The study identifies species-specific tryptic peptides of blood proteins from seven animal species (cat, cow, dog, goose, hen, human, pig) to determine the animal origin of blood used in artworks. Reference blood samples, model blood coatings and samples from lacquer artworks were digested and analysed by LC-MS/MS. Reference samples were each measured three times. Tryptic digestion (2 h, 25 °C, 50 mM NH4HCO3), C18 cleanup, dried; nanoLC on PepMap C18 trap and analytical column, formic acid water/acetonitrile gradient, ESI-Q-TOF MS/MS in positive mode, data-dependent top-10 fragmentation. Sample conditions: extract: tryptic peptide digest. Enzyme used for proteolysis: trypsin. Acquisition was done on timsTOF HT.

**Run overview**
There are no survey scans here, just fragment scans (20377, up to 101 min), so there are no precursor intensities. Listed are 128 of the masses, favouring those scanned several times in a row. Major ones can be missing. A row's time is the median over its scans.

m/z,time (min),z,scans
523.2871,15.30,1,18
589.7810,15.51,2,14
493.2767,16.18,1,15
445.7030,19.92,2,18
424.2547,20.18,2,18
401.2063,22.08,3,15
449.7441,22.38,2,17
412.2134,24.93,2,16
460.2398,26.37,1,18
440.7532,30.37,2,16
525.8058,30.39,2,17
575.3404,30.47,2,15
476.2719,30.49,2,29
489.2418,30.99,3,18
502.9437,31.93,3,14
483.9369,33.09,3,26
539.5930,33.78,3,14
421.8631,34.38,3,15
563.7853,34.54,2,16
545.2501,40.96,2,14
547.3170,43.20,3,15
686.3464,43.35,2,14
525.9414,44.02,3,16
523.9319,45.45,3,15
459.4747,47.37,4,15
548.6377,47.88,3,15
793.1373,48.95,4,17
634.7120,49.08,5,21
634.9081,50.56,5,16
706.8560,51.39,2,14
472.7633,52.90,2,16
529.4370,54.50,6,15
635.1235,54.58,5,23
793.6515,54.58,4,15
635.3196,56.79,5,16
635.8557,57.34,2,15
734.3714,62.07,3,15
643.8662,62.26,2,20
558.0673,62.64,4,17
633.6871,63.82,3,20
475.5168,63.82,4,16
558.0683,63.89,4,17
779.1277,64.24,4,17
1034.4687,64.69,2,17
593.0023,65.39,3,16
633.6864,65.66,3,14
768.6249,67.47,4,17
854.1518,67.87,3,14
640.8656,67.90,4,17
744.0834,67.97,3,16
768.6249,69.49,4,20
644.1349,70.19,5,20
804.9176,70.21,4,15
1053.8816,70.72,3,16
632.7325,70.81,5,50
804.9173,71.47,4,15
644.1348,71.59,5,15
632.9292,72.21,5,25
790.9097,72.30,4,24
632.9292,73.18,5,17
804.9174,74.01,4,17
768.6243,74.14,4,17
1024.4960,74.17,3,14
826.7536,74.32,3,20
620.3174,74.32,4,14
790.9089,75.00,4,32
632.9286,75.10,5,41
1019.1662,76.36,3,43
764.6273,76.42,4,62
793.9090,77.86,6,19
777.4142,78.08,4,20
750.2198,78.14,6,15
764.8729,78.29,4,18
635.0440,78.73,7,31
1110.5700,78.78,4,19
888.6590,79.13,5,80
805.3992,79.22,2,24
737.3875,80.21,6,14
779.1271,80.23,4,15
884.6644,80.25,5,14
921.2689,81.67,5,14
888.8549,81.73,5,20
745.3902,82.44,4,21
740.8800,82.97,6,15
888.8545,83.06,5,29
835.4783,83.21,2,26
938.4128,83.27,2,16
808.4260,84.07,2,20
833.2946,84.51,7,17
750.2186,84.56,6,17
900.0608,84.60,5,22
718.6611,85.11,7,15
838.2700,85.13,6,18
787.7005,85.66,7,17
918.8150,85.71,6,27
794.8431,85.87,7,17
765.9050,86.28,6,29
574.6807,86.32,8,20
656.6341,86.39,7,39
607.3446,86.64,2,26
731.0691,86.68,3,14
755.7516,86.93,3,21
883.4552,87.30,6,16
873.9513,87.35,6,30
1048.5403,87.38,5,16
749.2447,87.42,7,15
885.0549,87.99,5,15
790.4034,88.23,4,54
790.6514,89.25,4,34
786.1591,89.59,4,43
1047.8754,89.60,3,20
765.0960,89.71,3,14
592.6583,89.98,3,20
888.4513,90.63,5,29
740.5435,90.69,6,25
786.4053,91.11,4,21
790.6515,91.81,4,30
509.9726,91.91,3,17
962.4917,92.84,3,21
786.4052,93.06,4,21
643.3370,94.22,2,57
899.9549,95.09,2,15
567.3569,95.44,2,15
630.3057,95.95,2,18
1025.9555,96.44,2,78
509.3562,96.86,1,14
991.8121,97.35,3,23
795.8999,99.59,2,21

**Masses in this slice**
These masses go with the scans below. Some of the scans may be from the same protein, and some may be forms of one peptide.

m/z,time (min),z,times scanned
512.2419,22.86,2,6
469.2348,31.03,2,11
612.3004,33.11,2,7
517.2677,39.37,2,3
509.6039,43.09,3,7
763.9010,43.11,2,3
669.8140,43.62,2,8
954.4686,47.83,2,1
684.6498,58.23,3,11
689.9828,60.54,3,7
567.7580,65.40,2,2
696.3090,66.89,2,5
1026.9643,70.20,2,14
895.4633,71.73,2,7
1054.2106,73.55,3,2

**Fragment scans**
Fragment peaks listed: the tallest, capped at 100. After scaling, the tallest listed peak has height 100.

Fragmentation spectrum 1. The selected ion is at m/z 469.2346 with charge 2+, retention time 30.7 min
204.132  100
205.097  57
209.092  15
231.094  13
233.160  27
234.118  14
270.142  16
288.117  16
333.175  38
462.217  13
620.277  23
Annotation: [(333.175, "y2"), (462.217, "y3"), (620.277, "y5"), (205.097, "b2"), (288.117, "internal SAE")]
Rank 1: GFLSAEE[+57.0215]K, 45%; GFLSAEEK[+57.0215], 20%; GFLSAE[+57.0215]EK, 10%
Same sequence; the site is what is uncertain.
From: a variant or close relative of Hemoglobin subunit beta-A/B (HBB, P07412), if the peptide is right

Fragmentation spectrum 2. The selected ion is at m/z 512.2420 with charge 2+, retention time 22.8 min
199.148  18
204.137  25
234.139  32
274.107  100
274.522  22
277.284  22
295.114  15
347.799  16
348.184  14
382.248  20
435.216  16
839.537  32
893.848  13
Annotation: [(348.184, "y3"), (435.216, "y4"), (274.107, "b3")]
Rank 1: SADAIMSNSK, 50%
From: a variant or close relative of Hemoglobin subunit beta-A/B (HBB, P07412), if the peptide is right

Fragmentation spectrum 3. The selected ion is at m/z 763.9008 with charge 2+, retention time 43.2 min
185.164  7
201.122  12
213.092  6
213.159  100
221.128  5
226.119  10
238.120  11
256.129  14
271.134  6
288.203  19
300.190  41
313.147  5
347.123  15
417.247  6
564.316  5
Annotation: [(288.203, "y2"), (417.247, "y3"), (564.316, "y4"), (213.159, "b2"), (300.190, "b3"), (185.164, "a2"), (201.122, "internal LS"), (226.119, "internal PAG"), (238.120, "internal SPA-H2O"), (256.129, "internal SPA")]
Rank 1: VLSPAGTEAHFELR, 90%
From: Ig-like domain-containing protein (A1BG, A0ABI8APP3)

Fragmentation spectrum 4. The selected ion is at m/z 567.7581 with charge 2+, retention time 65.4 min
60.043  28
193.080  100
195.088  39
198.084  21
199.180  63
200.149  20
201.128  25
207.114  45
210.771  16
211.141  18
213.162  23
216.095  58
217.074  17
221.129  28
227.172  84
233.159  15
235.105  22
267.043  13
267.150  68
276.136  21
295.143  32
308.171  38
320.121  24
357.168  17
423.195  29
Annotation: [(193.080, "y2"), (295.143, "b2"), (423.195, "b3"), (267.150, "a2"), (60.043, "imm(S)")]
Rank 1: FFQSFGDLSS, 35%
From: a variant or close relative of Hemoglobin subunit beta-A/B (HBB, P07412), if the peptide is right

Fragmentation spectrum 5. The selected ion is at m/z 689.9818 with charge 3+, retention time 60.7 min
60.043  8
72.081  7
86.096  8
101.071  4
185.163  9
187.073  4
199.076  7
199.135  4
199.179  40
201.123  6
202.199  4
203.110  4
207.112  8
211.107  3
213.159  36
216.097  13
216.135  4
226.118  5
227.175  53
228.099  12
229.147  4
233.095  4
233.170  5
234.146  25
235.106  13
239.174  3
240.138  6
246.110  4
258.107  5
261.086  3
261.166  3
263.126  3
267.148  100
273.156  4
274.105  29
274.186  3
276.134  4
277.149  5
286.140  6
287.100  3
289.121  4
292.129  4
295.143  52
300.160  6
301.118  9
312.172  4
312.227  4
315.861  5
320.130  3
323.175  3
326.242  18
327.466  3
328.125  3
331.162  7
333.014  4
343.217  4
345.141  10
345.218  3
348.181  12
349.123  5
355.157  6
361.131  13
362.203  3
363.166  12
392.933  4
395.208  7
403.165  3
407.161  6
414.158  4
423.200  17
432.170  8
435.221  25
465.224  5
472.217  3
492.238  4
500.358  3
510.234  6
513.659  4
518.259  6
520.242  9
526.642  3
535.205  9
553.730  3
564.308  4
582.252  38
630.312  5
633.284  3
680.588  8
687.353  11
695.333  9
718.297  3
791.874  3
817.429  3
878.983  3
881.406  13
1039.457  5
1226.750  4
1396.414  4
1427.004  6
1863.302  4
Annotation: [(234.146, "y2"), (348.181, "y3"), (435.221, "y4"), (582.252, "y5"), (695.333, "y6"), (881.406, "y8"), (1039.457, "y10"), (520.242, "y10^2+"), (295.143, "b2"), (423.200, "b3"), (510.234, "b4"), (216.135, "y2-H2O"), (331.162, "y3-NH3"), (267.148, "a2"), (395.208, "a3"), (258.107, "internal ADA"), (286.140, "internal GDL"), (292.129, "internal SFG"), (345.141, "internal SADA"), (361.131, "internal SSAD"), (363.166, "internal FQS"), (60.043, "imm(S)"), (86.096, "imm(L/I)"), (101.071, "imm(Q)")]
Rank 1: FFQSFGDLSSADAIM[+15.9949]SNSK, 99%
From: a variant or close relative of Hemoglobin subunit beta-A/B (HBB, P07412)

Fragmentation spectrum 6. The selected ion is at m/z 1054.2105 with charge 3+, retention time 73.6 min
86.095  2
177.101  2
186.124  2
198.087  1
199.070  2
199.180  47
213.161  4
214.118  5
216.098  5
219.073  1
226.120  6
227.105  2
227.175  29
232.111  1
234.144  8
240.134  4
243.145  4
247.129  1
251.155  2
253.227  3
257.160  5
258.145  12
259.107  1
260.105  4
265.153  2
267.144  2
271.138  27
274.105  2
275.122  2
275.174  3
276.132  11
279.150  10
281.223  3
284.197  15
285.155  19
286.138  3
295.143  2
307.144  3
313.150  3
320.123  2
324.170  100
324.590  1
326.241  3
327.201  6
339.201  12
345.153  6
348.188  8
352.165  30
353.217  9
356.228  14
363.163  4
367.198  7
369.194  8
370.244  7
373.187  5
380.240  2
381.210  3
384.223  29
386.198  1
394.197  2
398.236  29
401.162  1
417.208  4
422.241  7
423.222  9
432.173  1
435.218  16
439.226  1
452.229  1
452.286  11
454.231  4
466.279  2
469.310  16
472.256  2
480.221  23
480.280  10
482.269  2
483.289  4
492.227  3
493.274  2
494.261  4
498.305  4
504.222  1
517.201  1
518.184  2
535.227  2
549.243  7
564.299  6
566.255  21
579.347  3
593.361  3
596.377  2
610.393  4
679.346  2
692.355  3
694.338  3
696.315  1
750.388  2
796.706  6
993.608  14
Annotation: no ion series assigned
Rank 1: no confident match

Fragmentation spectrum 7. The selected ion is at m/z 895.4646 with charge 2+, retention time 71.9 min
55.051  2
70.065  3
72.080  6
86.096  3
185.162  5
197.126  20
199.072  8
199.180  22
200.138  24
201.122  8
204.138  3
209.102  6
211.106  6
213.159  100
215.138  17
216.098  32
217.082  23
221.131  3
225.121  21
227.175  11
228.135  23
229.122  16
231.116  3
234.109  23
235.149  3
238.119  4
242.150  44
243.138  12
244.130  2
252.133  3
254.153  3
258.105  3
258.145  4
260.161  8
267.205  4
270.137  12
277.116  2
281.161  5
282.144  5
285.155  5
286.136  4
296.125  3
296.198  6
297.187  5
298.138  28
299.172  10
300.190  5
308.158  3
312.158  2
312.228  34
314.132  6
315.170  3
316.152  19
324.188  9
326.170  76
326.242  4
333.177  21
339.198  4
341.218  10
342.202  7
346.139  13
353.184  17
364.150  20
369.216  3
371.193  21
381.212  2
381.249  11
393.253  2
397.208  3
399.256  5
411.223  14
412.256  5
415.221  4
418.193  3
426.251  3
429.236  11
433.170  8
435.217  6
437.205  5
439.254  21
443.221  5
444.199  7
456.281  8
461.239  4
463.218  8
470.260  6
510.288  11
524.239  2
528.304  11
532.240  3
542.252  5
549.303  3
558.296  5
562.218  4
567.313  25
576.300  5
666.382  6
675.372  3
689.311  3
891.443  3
Annotation: [(234.109, "y3"), (333.177, "y4"), (461.239, "y5"), (213.159, "b2"), (312.228, "b3"), (399.256, "b4"), (528.304, "b5"), (675.372, "b6"), (891.443, "b8"), (216.098, "y3-H2O"), (315.170, "y4-H2O"), (443.221, "y5-H2O"), (381.249, "b4-H2O"), (510.288, "b5-H2O"), (185.162, "a2"), (228.135, "internal VAG"), (296.125, "internal SEP-H2O"), (298.138, "internal VSE-H2O"), (299.172, "internal QVA"), (300.190, "internal LVS"), (314.132, "internal SEP"), (316.152, "internal VSE"), (326.170, "internal EPV"), (341.218, "internal LQV"), (342.202, "internal VEL"), (346.139, "internal SEF-H2O"), (353.184, "internal ELQ-H2O"), (364.150, "internal SEF"), (371.193, "internal ELQ"), (412.256, "internal LQVA"), (429.236, "internal LVSE"), (439.254, "internal PVEL"), (463.218, "internal VSEF"), (470.260, "internal VELQ"), (567.313, "internal PVELQ"), (666.382, "internal PVELQV"), (70.065, "imm(P)"), (72.080, "imm(V)"), (86.096, "imm(L/I)")]
Rank 1: VLVSEFSEPVELQVAGS, 99%
From: Ig-like domain-containing protein (A1BG, A0ABI8APP3)

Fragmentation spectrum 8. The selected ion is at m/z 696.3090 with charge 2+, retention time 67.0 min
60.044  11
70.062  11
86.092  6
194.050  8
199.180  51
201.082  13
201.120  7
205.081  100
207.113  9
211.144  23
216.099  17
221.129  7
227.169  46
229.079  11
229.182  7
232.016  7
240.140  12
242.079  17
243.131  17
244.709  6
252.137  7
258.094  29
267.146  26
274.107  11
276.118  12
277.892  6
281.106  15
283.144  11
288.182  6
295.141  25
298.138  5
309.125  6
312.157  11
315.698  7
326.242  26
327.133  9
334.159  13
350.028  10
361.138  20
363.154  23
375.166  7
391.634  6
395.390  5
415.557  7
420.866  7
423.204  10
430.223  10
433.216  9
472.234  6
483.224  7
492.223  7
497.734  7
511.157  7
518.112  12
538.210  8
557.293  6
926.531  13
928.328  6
Relative to scan 5, this peptide measures about 676.32 Da lighter. Recurring here: scan 5's b2 and b3. Shifted by that mass: that scan's y8 to 205.081 (y2 here).
Annotation: [(205.081, "y2"), (276.118, "y3"), (363.154, "y4"), (295.141, "b2"), (423.204, "b3"), (492.223, "b4-H2O"), (267.146, "a2"), (361.138, "internal SSAD"), (60.044, "imm(S)")]
Rank 1: FFQSFGDLSSADA, 80%
From: a variant or close relative of Hemoglobin subunit beta-A/B (HBB, P07412), if the peptide is right

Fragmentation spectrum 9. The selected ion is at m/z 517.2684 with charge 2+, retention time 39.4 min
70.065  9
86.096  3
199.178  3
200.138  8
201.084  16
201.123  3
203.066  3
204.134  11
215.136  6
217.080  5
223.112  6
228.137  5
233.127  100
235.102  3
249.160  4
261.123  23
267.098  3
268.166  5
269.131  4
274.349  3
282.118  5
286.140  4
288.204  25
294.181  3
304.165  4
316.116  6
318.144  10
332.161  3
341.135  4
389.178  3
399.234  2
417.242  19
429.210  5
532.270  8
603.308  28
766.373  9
Annotation: [(288.204, "y2"), (417.242, "y3"), (532.270, "y4"), (603.308, "y5"), (766.373, "y6"), (268.166, "b3"), (399.234, "y3-H2O"), (316.116, "internal ADE"), (318.144, "internal GPY"), (332.161, "internal PYA"), (389.178, "internal GPYA"), (70.065, "imm(P)"), (86.096, "imm(L/I)")]
Rank 1: LGPYADELR, 99%
From: Apolipoprotein A-IV (APOA4, M3W955)

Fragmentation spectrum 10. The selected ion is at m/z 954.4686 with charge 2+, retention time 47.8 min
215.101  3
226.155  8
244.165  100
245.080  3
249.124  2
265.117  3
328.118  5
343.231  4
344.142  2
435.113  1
Annotation: [(244.165, "y2"), (265.117, "b2"), (226.155, "y2-H2O")]
Rank 1: YTGSTYRVGETYERPK selected as M+1, 55%
From: Fibronectin (FN1, P11722, Gallus gallus), if the peptide is right

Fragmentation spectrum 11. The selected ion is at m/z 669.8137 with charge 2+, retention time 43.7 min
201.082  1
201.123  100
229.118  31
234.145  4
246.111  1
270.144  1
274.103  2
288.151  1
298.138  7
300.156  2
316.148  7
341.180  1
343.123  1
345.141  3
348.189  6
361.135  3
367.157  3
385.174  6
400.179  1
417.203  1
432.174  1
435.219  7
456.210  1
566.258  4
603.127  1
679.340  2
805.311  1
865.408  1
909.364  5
Compared with scan 5, the neutral mass is about 729.31 Da lighter. The peaks in common include that scan's y2, y3 and y4.
Annotation: [(234.145, "y2"), (348.189, "y3"), (435.219, "y4"), (566.258, "y5"), (679.340, "y6"), (865.408, "y8"), (229.118, "b2"), (316.148, "b3"), (417.203, "y4-H2O"), (298.138, "b3-H2O"), (385.174, "b4-H2O"), (456.210, "b5-H2O"), (201.123, "a2"), (288.151, "a3"), (274.103, "internal SAD"), (300.156, "internal DAI"), (345.141, "internal SADA"), (361.135, "internal SSAD")]
Rank 1: DLSSADAIMSNSK, 99%
From: a variant or close relative of Hemoglobin subunit beta-A/B (HBB, P07412)

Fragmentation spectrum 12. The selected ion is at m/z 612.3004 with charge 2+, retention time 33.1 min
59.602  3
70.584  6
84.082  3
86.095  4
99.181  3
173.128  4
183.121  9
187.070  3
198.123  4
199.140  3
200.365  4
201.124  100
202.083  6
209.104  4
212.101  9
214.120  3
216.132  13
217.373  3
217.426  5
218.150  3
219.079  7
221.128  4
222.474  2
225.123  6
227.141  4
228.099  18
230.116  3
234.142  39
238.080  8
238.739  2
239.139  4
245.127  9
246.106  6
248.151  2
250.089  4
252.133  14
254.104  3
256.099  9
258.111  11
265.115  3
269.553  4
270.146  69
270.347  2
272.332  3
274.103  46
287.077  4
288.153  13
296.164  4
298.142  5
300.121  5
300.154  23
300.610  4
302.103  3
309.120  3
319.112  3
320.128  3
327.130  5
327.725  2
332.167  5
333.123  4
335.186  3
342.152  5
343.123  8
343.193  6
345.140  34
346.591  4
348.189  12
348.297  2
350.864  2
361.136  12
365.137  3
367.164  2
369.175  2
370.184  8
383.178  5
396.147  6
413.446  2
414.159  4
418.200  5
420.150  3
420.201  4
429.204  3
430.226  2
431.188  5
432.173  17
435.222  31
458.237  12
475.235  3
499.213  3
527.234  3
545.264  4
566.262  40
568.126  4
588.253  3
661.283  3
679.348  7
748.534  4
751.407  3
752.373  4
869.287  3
Against scan 11, this peptide measures about 115.03 Da lighter. Recurring here: scan 11's y2, y3, y4, y5 and y6. Moved by the same mass: scan 11's b3 to 201.124 (b2 here).
Annotation: [(234.142, "y2"), (348.189, "y3"), (435.222, "y4"), (566.262, "y5"), (679.348, "y6"), (201.124, "b2"), (288.153, "b3"), (545.264, "b6"), (216.132, "y2-H2O"), (418.200, "y4-NH3"), (270.146, "b3-H2O"), (173.128, "a2"), (187.070, "internal AD"), (202.083, "internal SN"), (219.079, "internal MS"), (258.111, "internal ADA"), (274.103, "internal SAD"), (300.154, "internal DAI"), (332.167, "internal IMS"), (333.123, "internal MSN"), (345.140, "internal SADA"), (361.136, "internal SSAD"), (84.082, "imm(K-NH3)"), (86.095, "imm(L/I)")]
Rank 1: LSSADAIMSNSK, 99%
From: a variant or close relative of Hemoglobin subunit beta-A/B (HBB, P07412)

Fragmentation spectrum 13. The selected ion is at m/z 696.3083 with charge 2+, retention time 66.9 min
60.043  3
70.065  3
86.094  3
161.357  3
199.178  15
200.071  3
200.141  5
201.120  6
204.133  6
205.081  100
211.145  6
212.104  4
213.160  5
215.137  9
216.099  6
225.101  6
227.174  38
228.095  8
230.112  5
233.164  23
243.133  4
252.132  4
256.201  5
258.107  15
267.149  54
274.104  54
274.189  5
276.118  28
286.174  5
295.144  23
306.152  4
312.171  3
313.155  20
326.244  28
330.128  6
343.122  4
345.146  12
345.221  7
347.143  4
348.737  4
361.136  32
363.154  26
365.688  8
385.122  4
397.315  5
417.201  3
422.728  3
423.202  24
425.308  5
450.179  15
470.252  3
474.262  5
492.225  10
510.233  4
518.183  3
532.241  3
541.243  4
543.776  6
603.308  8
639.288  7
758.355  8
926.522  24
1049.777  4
Relative to scan 5, this peptide measures about 676.32 Da lighter. Recurring here: that scan's b2, b3 and b4. Shifted by that mass: that scan's y8 to 205.081 (y2 here).
Annotation: [(205.081, "y2"), (276.118, "y3"), (363.154, "y4"), (450.179, "y5"), (295.144, "b2"), (423.202, "b3"), (510.233, "b4"), (258.107, "y3-H2O"), (492.225, "b4-H2O"), (639.288, "b5-H2O"), (267.149, "a2"), (216.099, "internal QS"), (274.104, "internal SAD"), (361.136, "internal SSAD"), (60.043, "imm(S)"), (86.094, "imm(L/I)")]
Rank 1: FFQSFGDLSSADA, 99%
From: a variant or close relative of Hemoglobin subunit beta-A/B (HBB, P07412)

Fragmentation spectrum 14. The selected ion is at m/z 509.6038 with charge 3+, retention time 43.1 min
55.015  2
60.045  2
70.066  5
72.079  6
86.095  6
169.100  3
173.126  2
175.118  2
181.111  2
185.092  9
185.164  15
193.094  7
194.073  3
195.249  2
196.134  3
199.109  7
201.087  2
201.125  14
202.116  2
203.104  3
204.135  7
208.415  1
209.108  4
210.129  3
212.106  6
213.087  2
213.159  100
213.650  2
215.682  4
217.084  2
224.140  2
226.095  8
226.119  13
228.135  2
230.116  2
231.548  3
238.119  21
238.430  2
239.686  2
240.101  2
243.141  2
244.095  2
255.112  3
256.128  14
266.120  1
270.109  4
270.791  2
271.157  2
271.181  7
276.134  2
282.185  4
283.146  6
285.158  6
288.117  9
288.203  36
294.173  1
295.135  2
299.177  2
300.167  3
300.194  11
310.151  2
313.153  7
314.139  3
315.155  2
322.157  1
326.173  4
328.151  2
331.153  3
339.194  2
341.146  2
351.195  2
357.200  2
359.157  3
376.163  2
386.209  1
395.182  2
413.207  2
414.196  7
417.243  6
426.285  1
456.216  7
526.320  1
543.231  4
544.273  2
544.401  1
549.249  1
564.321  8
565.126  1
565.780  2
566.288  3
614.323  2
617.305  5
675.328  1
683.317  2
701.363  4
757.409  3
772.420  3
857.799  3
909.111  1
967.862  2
Same neutral mass as scan 3, in a different charge state and at about the same time. The peaks in common include that scan's b2, b3, y2, y3 and y4.
Annotation: [(175.118, "y1"), (288.203, "y2"), (417.243, "y3"), (564.321, "y4"), (701.363, "y5"), (351.195, "y5^2+"), (772.420, "y6"), (565.780, "y10^2+"), (213.159, "b2"), (300.194, "b3"), (271.181, "y2-NH3"), (282.185, "b3-H2O"), (185.164, "a2"), (173.126, "internal LS-CO"), (185.092, "internal SP"), (201.087, "internal EA"), (201.125, "internal LS"), (226.119, "internal PAG"), (238.119, "internal SPA-H2O"), (256.128, "internal SPA"), (270.109, "internal GTE-H2O"), (288.117, "internal GTE"), (359.157, "internal AGTE"), (60.045, "imm(S)"), (70.066, "imm(P)"), (72.079, "imm(V)"), (86.095, "imm(L/I)")]
Rank 1: VLSPAGTEAHFELR, 99%
From: Ig-like domain-containing protein (A1BG, A0ABI8APP3)

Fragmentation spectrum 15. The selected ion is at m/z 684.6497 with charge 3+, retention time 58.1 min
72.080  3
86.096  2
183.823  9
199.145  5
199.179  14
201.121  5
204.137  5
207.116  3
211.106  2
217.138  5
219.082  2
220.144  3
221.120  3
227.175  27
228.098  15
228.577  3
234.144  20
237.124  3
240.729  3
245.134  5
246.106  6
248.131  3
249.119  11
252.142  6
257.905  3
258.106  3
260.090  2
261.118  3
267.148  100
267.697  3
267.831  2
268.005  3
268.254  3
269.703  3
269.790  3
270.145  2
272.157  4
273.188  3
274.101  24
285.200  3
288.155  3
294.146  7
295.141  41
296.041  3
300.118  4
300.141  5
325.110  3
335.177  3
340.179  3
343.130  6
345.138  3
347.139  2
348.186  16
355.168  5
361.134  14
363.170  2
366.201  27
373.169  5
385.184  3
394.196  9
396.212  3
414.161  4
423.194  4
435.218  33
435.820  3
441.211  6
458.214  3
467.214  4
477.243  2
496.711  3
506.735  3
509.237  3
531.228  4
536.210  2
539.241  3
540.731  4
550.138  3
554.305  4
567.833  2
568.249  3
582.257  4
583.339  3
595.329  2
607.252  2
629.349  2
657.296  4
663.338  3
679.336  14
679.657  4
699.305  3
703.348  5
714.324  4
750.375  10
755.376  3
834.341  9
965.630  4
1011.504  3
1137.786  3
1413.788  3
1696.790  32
Against scan 5, this peptide measures about 16.00 Da lighter. The peaks in common include scan 5's b2, b3, y2, y3 and y4. Shifted by that mass: scan 5's y6 to 679.336.
Annotation: [(234.144, "y2"), (348.186, "y3"), (435.218, "y4"), (679.336, "y6"), (340.179, "y6^2+"), (750.375, "y7"), (295.141, "b2"), (423.194, "b3"), (657.296, "b5"), (714.324, "b6"), (267.148, "a2"), (228.098, "internal SSA-H2O"), (246.106, "internal SSA"), (258.106, "internal ADA"), (270.145, "internal LSS-H2O"), (274.101, "internal SAD"), (288.155, "internal LSS"), (345.138, "internal SADA"), (361.134, "internal SSAD"), (373.169, "internal GDLS"), (86.096, "imm(L/I)")]
Rank 1: FFQSFGDLSSADAIMSNSK, 99%
From: a variant or close relative of Hemoglobin subunit beta-A/B (HBB, P07412)

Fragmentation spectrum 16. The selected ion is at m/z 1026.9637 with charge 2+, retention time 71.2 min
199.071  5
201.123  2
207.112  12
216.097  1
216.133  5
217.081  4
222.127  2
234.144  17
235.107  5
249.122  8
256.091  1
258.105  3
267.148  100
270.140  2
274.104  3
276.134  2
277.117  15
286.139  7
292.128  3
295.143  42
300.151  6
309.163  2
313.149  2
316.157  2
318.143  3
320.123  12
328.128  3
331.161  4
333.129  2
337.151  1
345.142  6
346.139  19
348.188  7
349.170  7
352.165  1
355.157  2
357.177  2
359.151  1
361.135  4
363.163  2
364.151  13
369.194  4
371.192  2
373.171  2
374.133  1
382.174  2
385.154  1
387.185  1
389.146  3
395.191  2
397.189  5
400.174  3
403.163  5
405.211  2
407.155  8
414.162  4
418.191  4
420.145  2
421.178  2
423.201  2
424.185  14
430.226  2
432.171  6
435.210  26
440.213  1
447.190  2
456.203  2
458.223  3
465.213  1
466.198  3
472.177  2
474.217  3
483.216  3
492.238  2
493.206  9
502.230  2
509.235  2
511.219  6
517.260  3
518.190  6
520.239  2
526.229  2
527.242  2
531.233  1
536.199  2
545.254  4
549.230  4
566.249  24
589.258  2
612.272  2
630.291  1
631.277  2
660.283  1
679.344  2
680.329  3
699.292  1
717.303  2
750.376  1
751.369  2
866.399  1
Relative to scan 15, the neutral mass is about 0.99 Da heavier. Shared peaks include that scan's b2, y2, y3, y6 and y7. Shifted by that mass: scan 15's b3 to 424.185.
Annotation: [(234.144, "y2"), (348.188, "y3"), (679.344, "y6"), (750.376, "y7"), (295.143, "b2"), (424.185, "b3"), (511.219, "b4"), (216.133, "y2-H2O"), (331.161, "y3-NH3"), (418.191, "y4-NH3"), (549.230, "y5-NH3"), (407.155, "b3-NH3"), (493.206, "b4-H2O"), (267.148, "a2"), (256.091, "internal SAD-H2O"), (274.104, "internal SAD"), (286.139, "internal GDL"), (292.128, "internal SFG"), (320.123, "internal FGD"), (345.142, "internal SADA"), (346.139, "internal FQ[+0.9840]S-H2O"), (361.135, "internal SSAD"), (364.151, "internal FQ[+0.9840]S"), (371.192, "internal ADAI"), (373.171, "internal GDLS")]
Rank 1: FFQ[+0.9840]SFGDLSSADAIMSNSK, 55%
From: a variant or close relative of Hemoglobin subunit beta-A/B (HBB, P07412), if the peptide is right

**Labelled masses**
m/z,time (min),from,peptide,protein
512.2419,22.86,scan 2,SADAIMSNSK (only a guess),"a variant or close relative of HBB, if the peptide is right"
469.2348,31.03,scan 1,GFLSAEE[+57.0215]K (only a guess),"a variant or close relative of HBB, if the peptide is right"
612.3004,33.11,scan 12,LSSADAIMSNSK,a variant or close relative of HBB
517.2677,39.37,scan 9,LGPYADELR,APOA4
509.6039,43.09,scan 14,VLSPAGTEAHFELR,A1BG
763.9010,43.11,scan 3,VLSPAGTEAHFELR,A1BG
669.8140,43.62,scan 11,DLSSADAIMSNSK,a variant or close relative of HBB
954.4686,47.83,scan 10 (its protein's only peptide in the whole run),YTGSTYRVGETYERPK selected as M+1 (uncertain),"FN1, if the peptide is right (rests on one peptide)"
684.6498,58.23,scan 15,FFQSFGDLSSADAIMSNSK,a variant or close relative of HBB
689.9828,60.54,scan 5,FFQSFGDLSSADAIM[+15.9949]SNSK,a variant or close relative of HBB
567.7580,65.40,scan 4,FFQSFGDLSS (only a guess),"a variant or close relative of HBB, if the peptide is right"
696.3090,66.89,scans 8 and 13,FFQSFGDLSSADA,a variant or close relative of HBB
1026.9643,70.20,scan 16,FFQ[+0.9840]SFGDLSSADAIMSNSK (uncertain),"a variant or close relative of HBB, if the peptide is right"
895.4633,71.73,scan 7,VLVSEFSEPVELQVAGS,A1BG
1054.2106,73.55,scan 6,no label,-

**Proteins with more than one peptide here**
- Scans 3, 7 and 14: 2 peptides of Ig-like domain-containing protein (A1BG, A0ABI8APP3). These scans cover residues 357-370 and 487-503 of its 503 residues.
- Scans 5, 11, 12, 13 and 15: 4 peptides of Hemoglobin subunit beta-A/B (HBB, P07412) or of its close relatives. Scans 1, 2, 4, 8 and 16 may belong here too.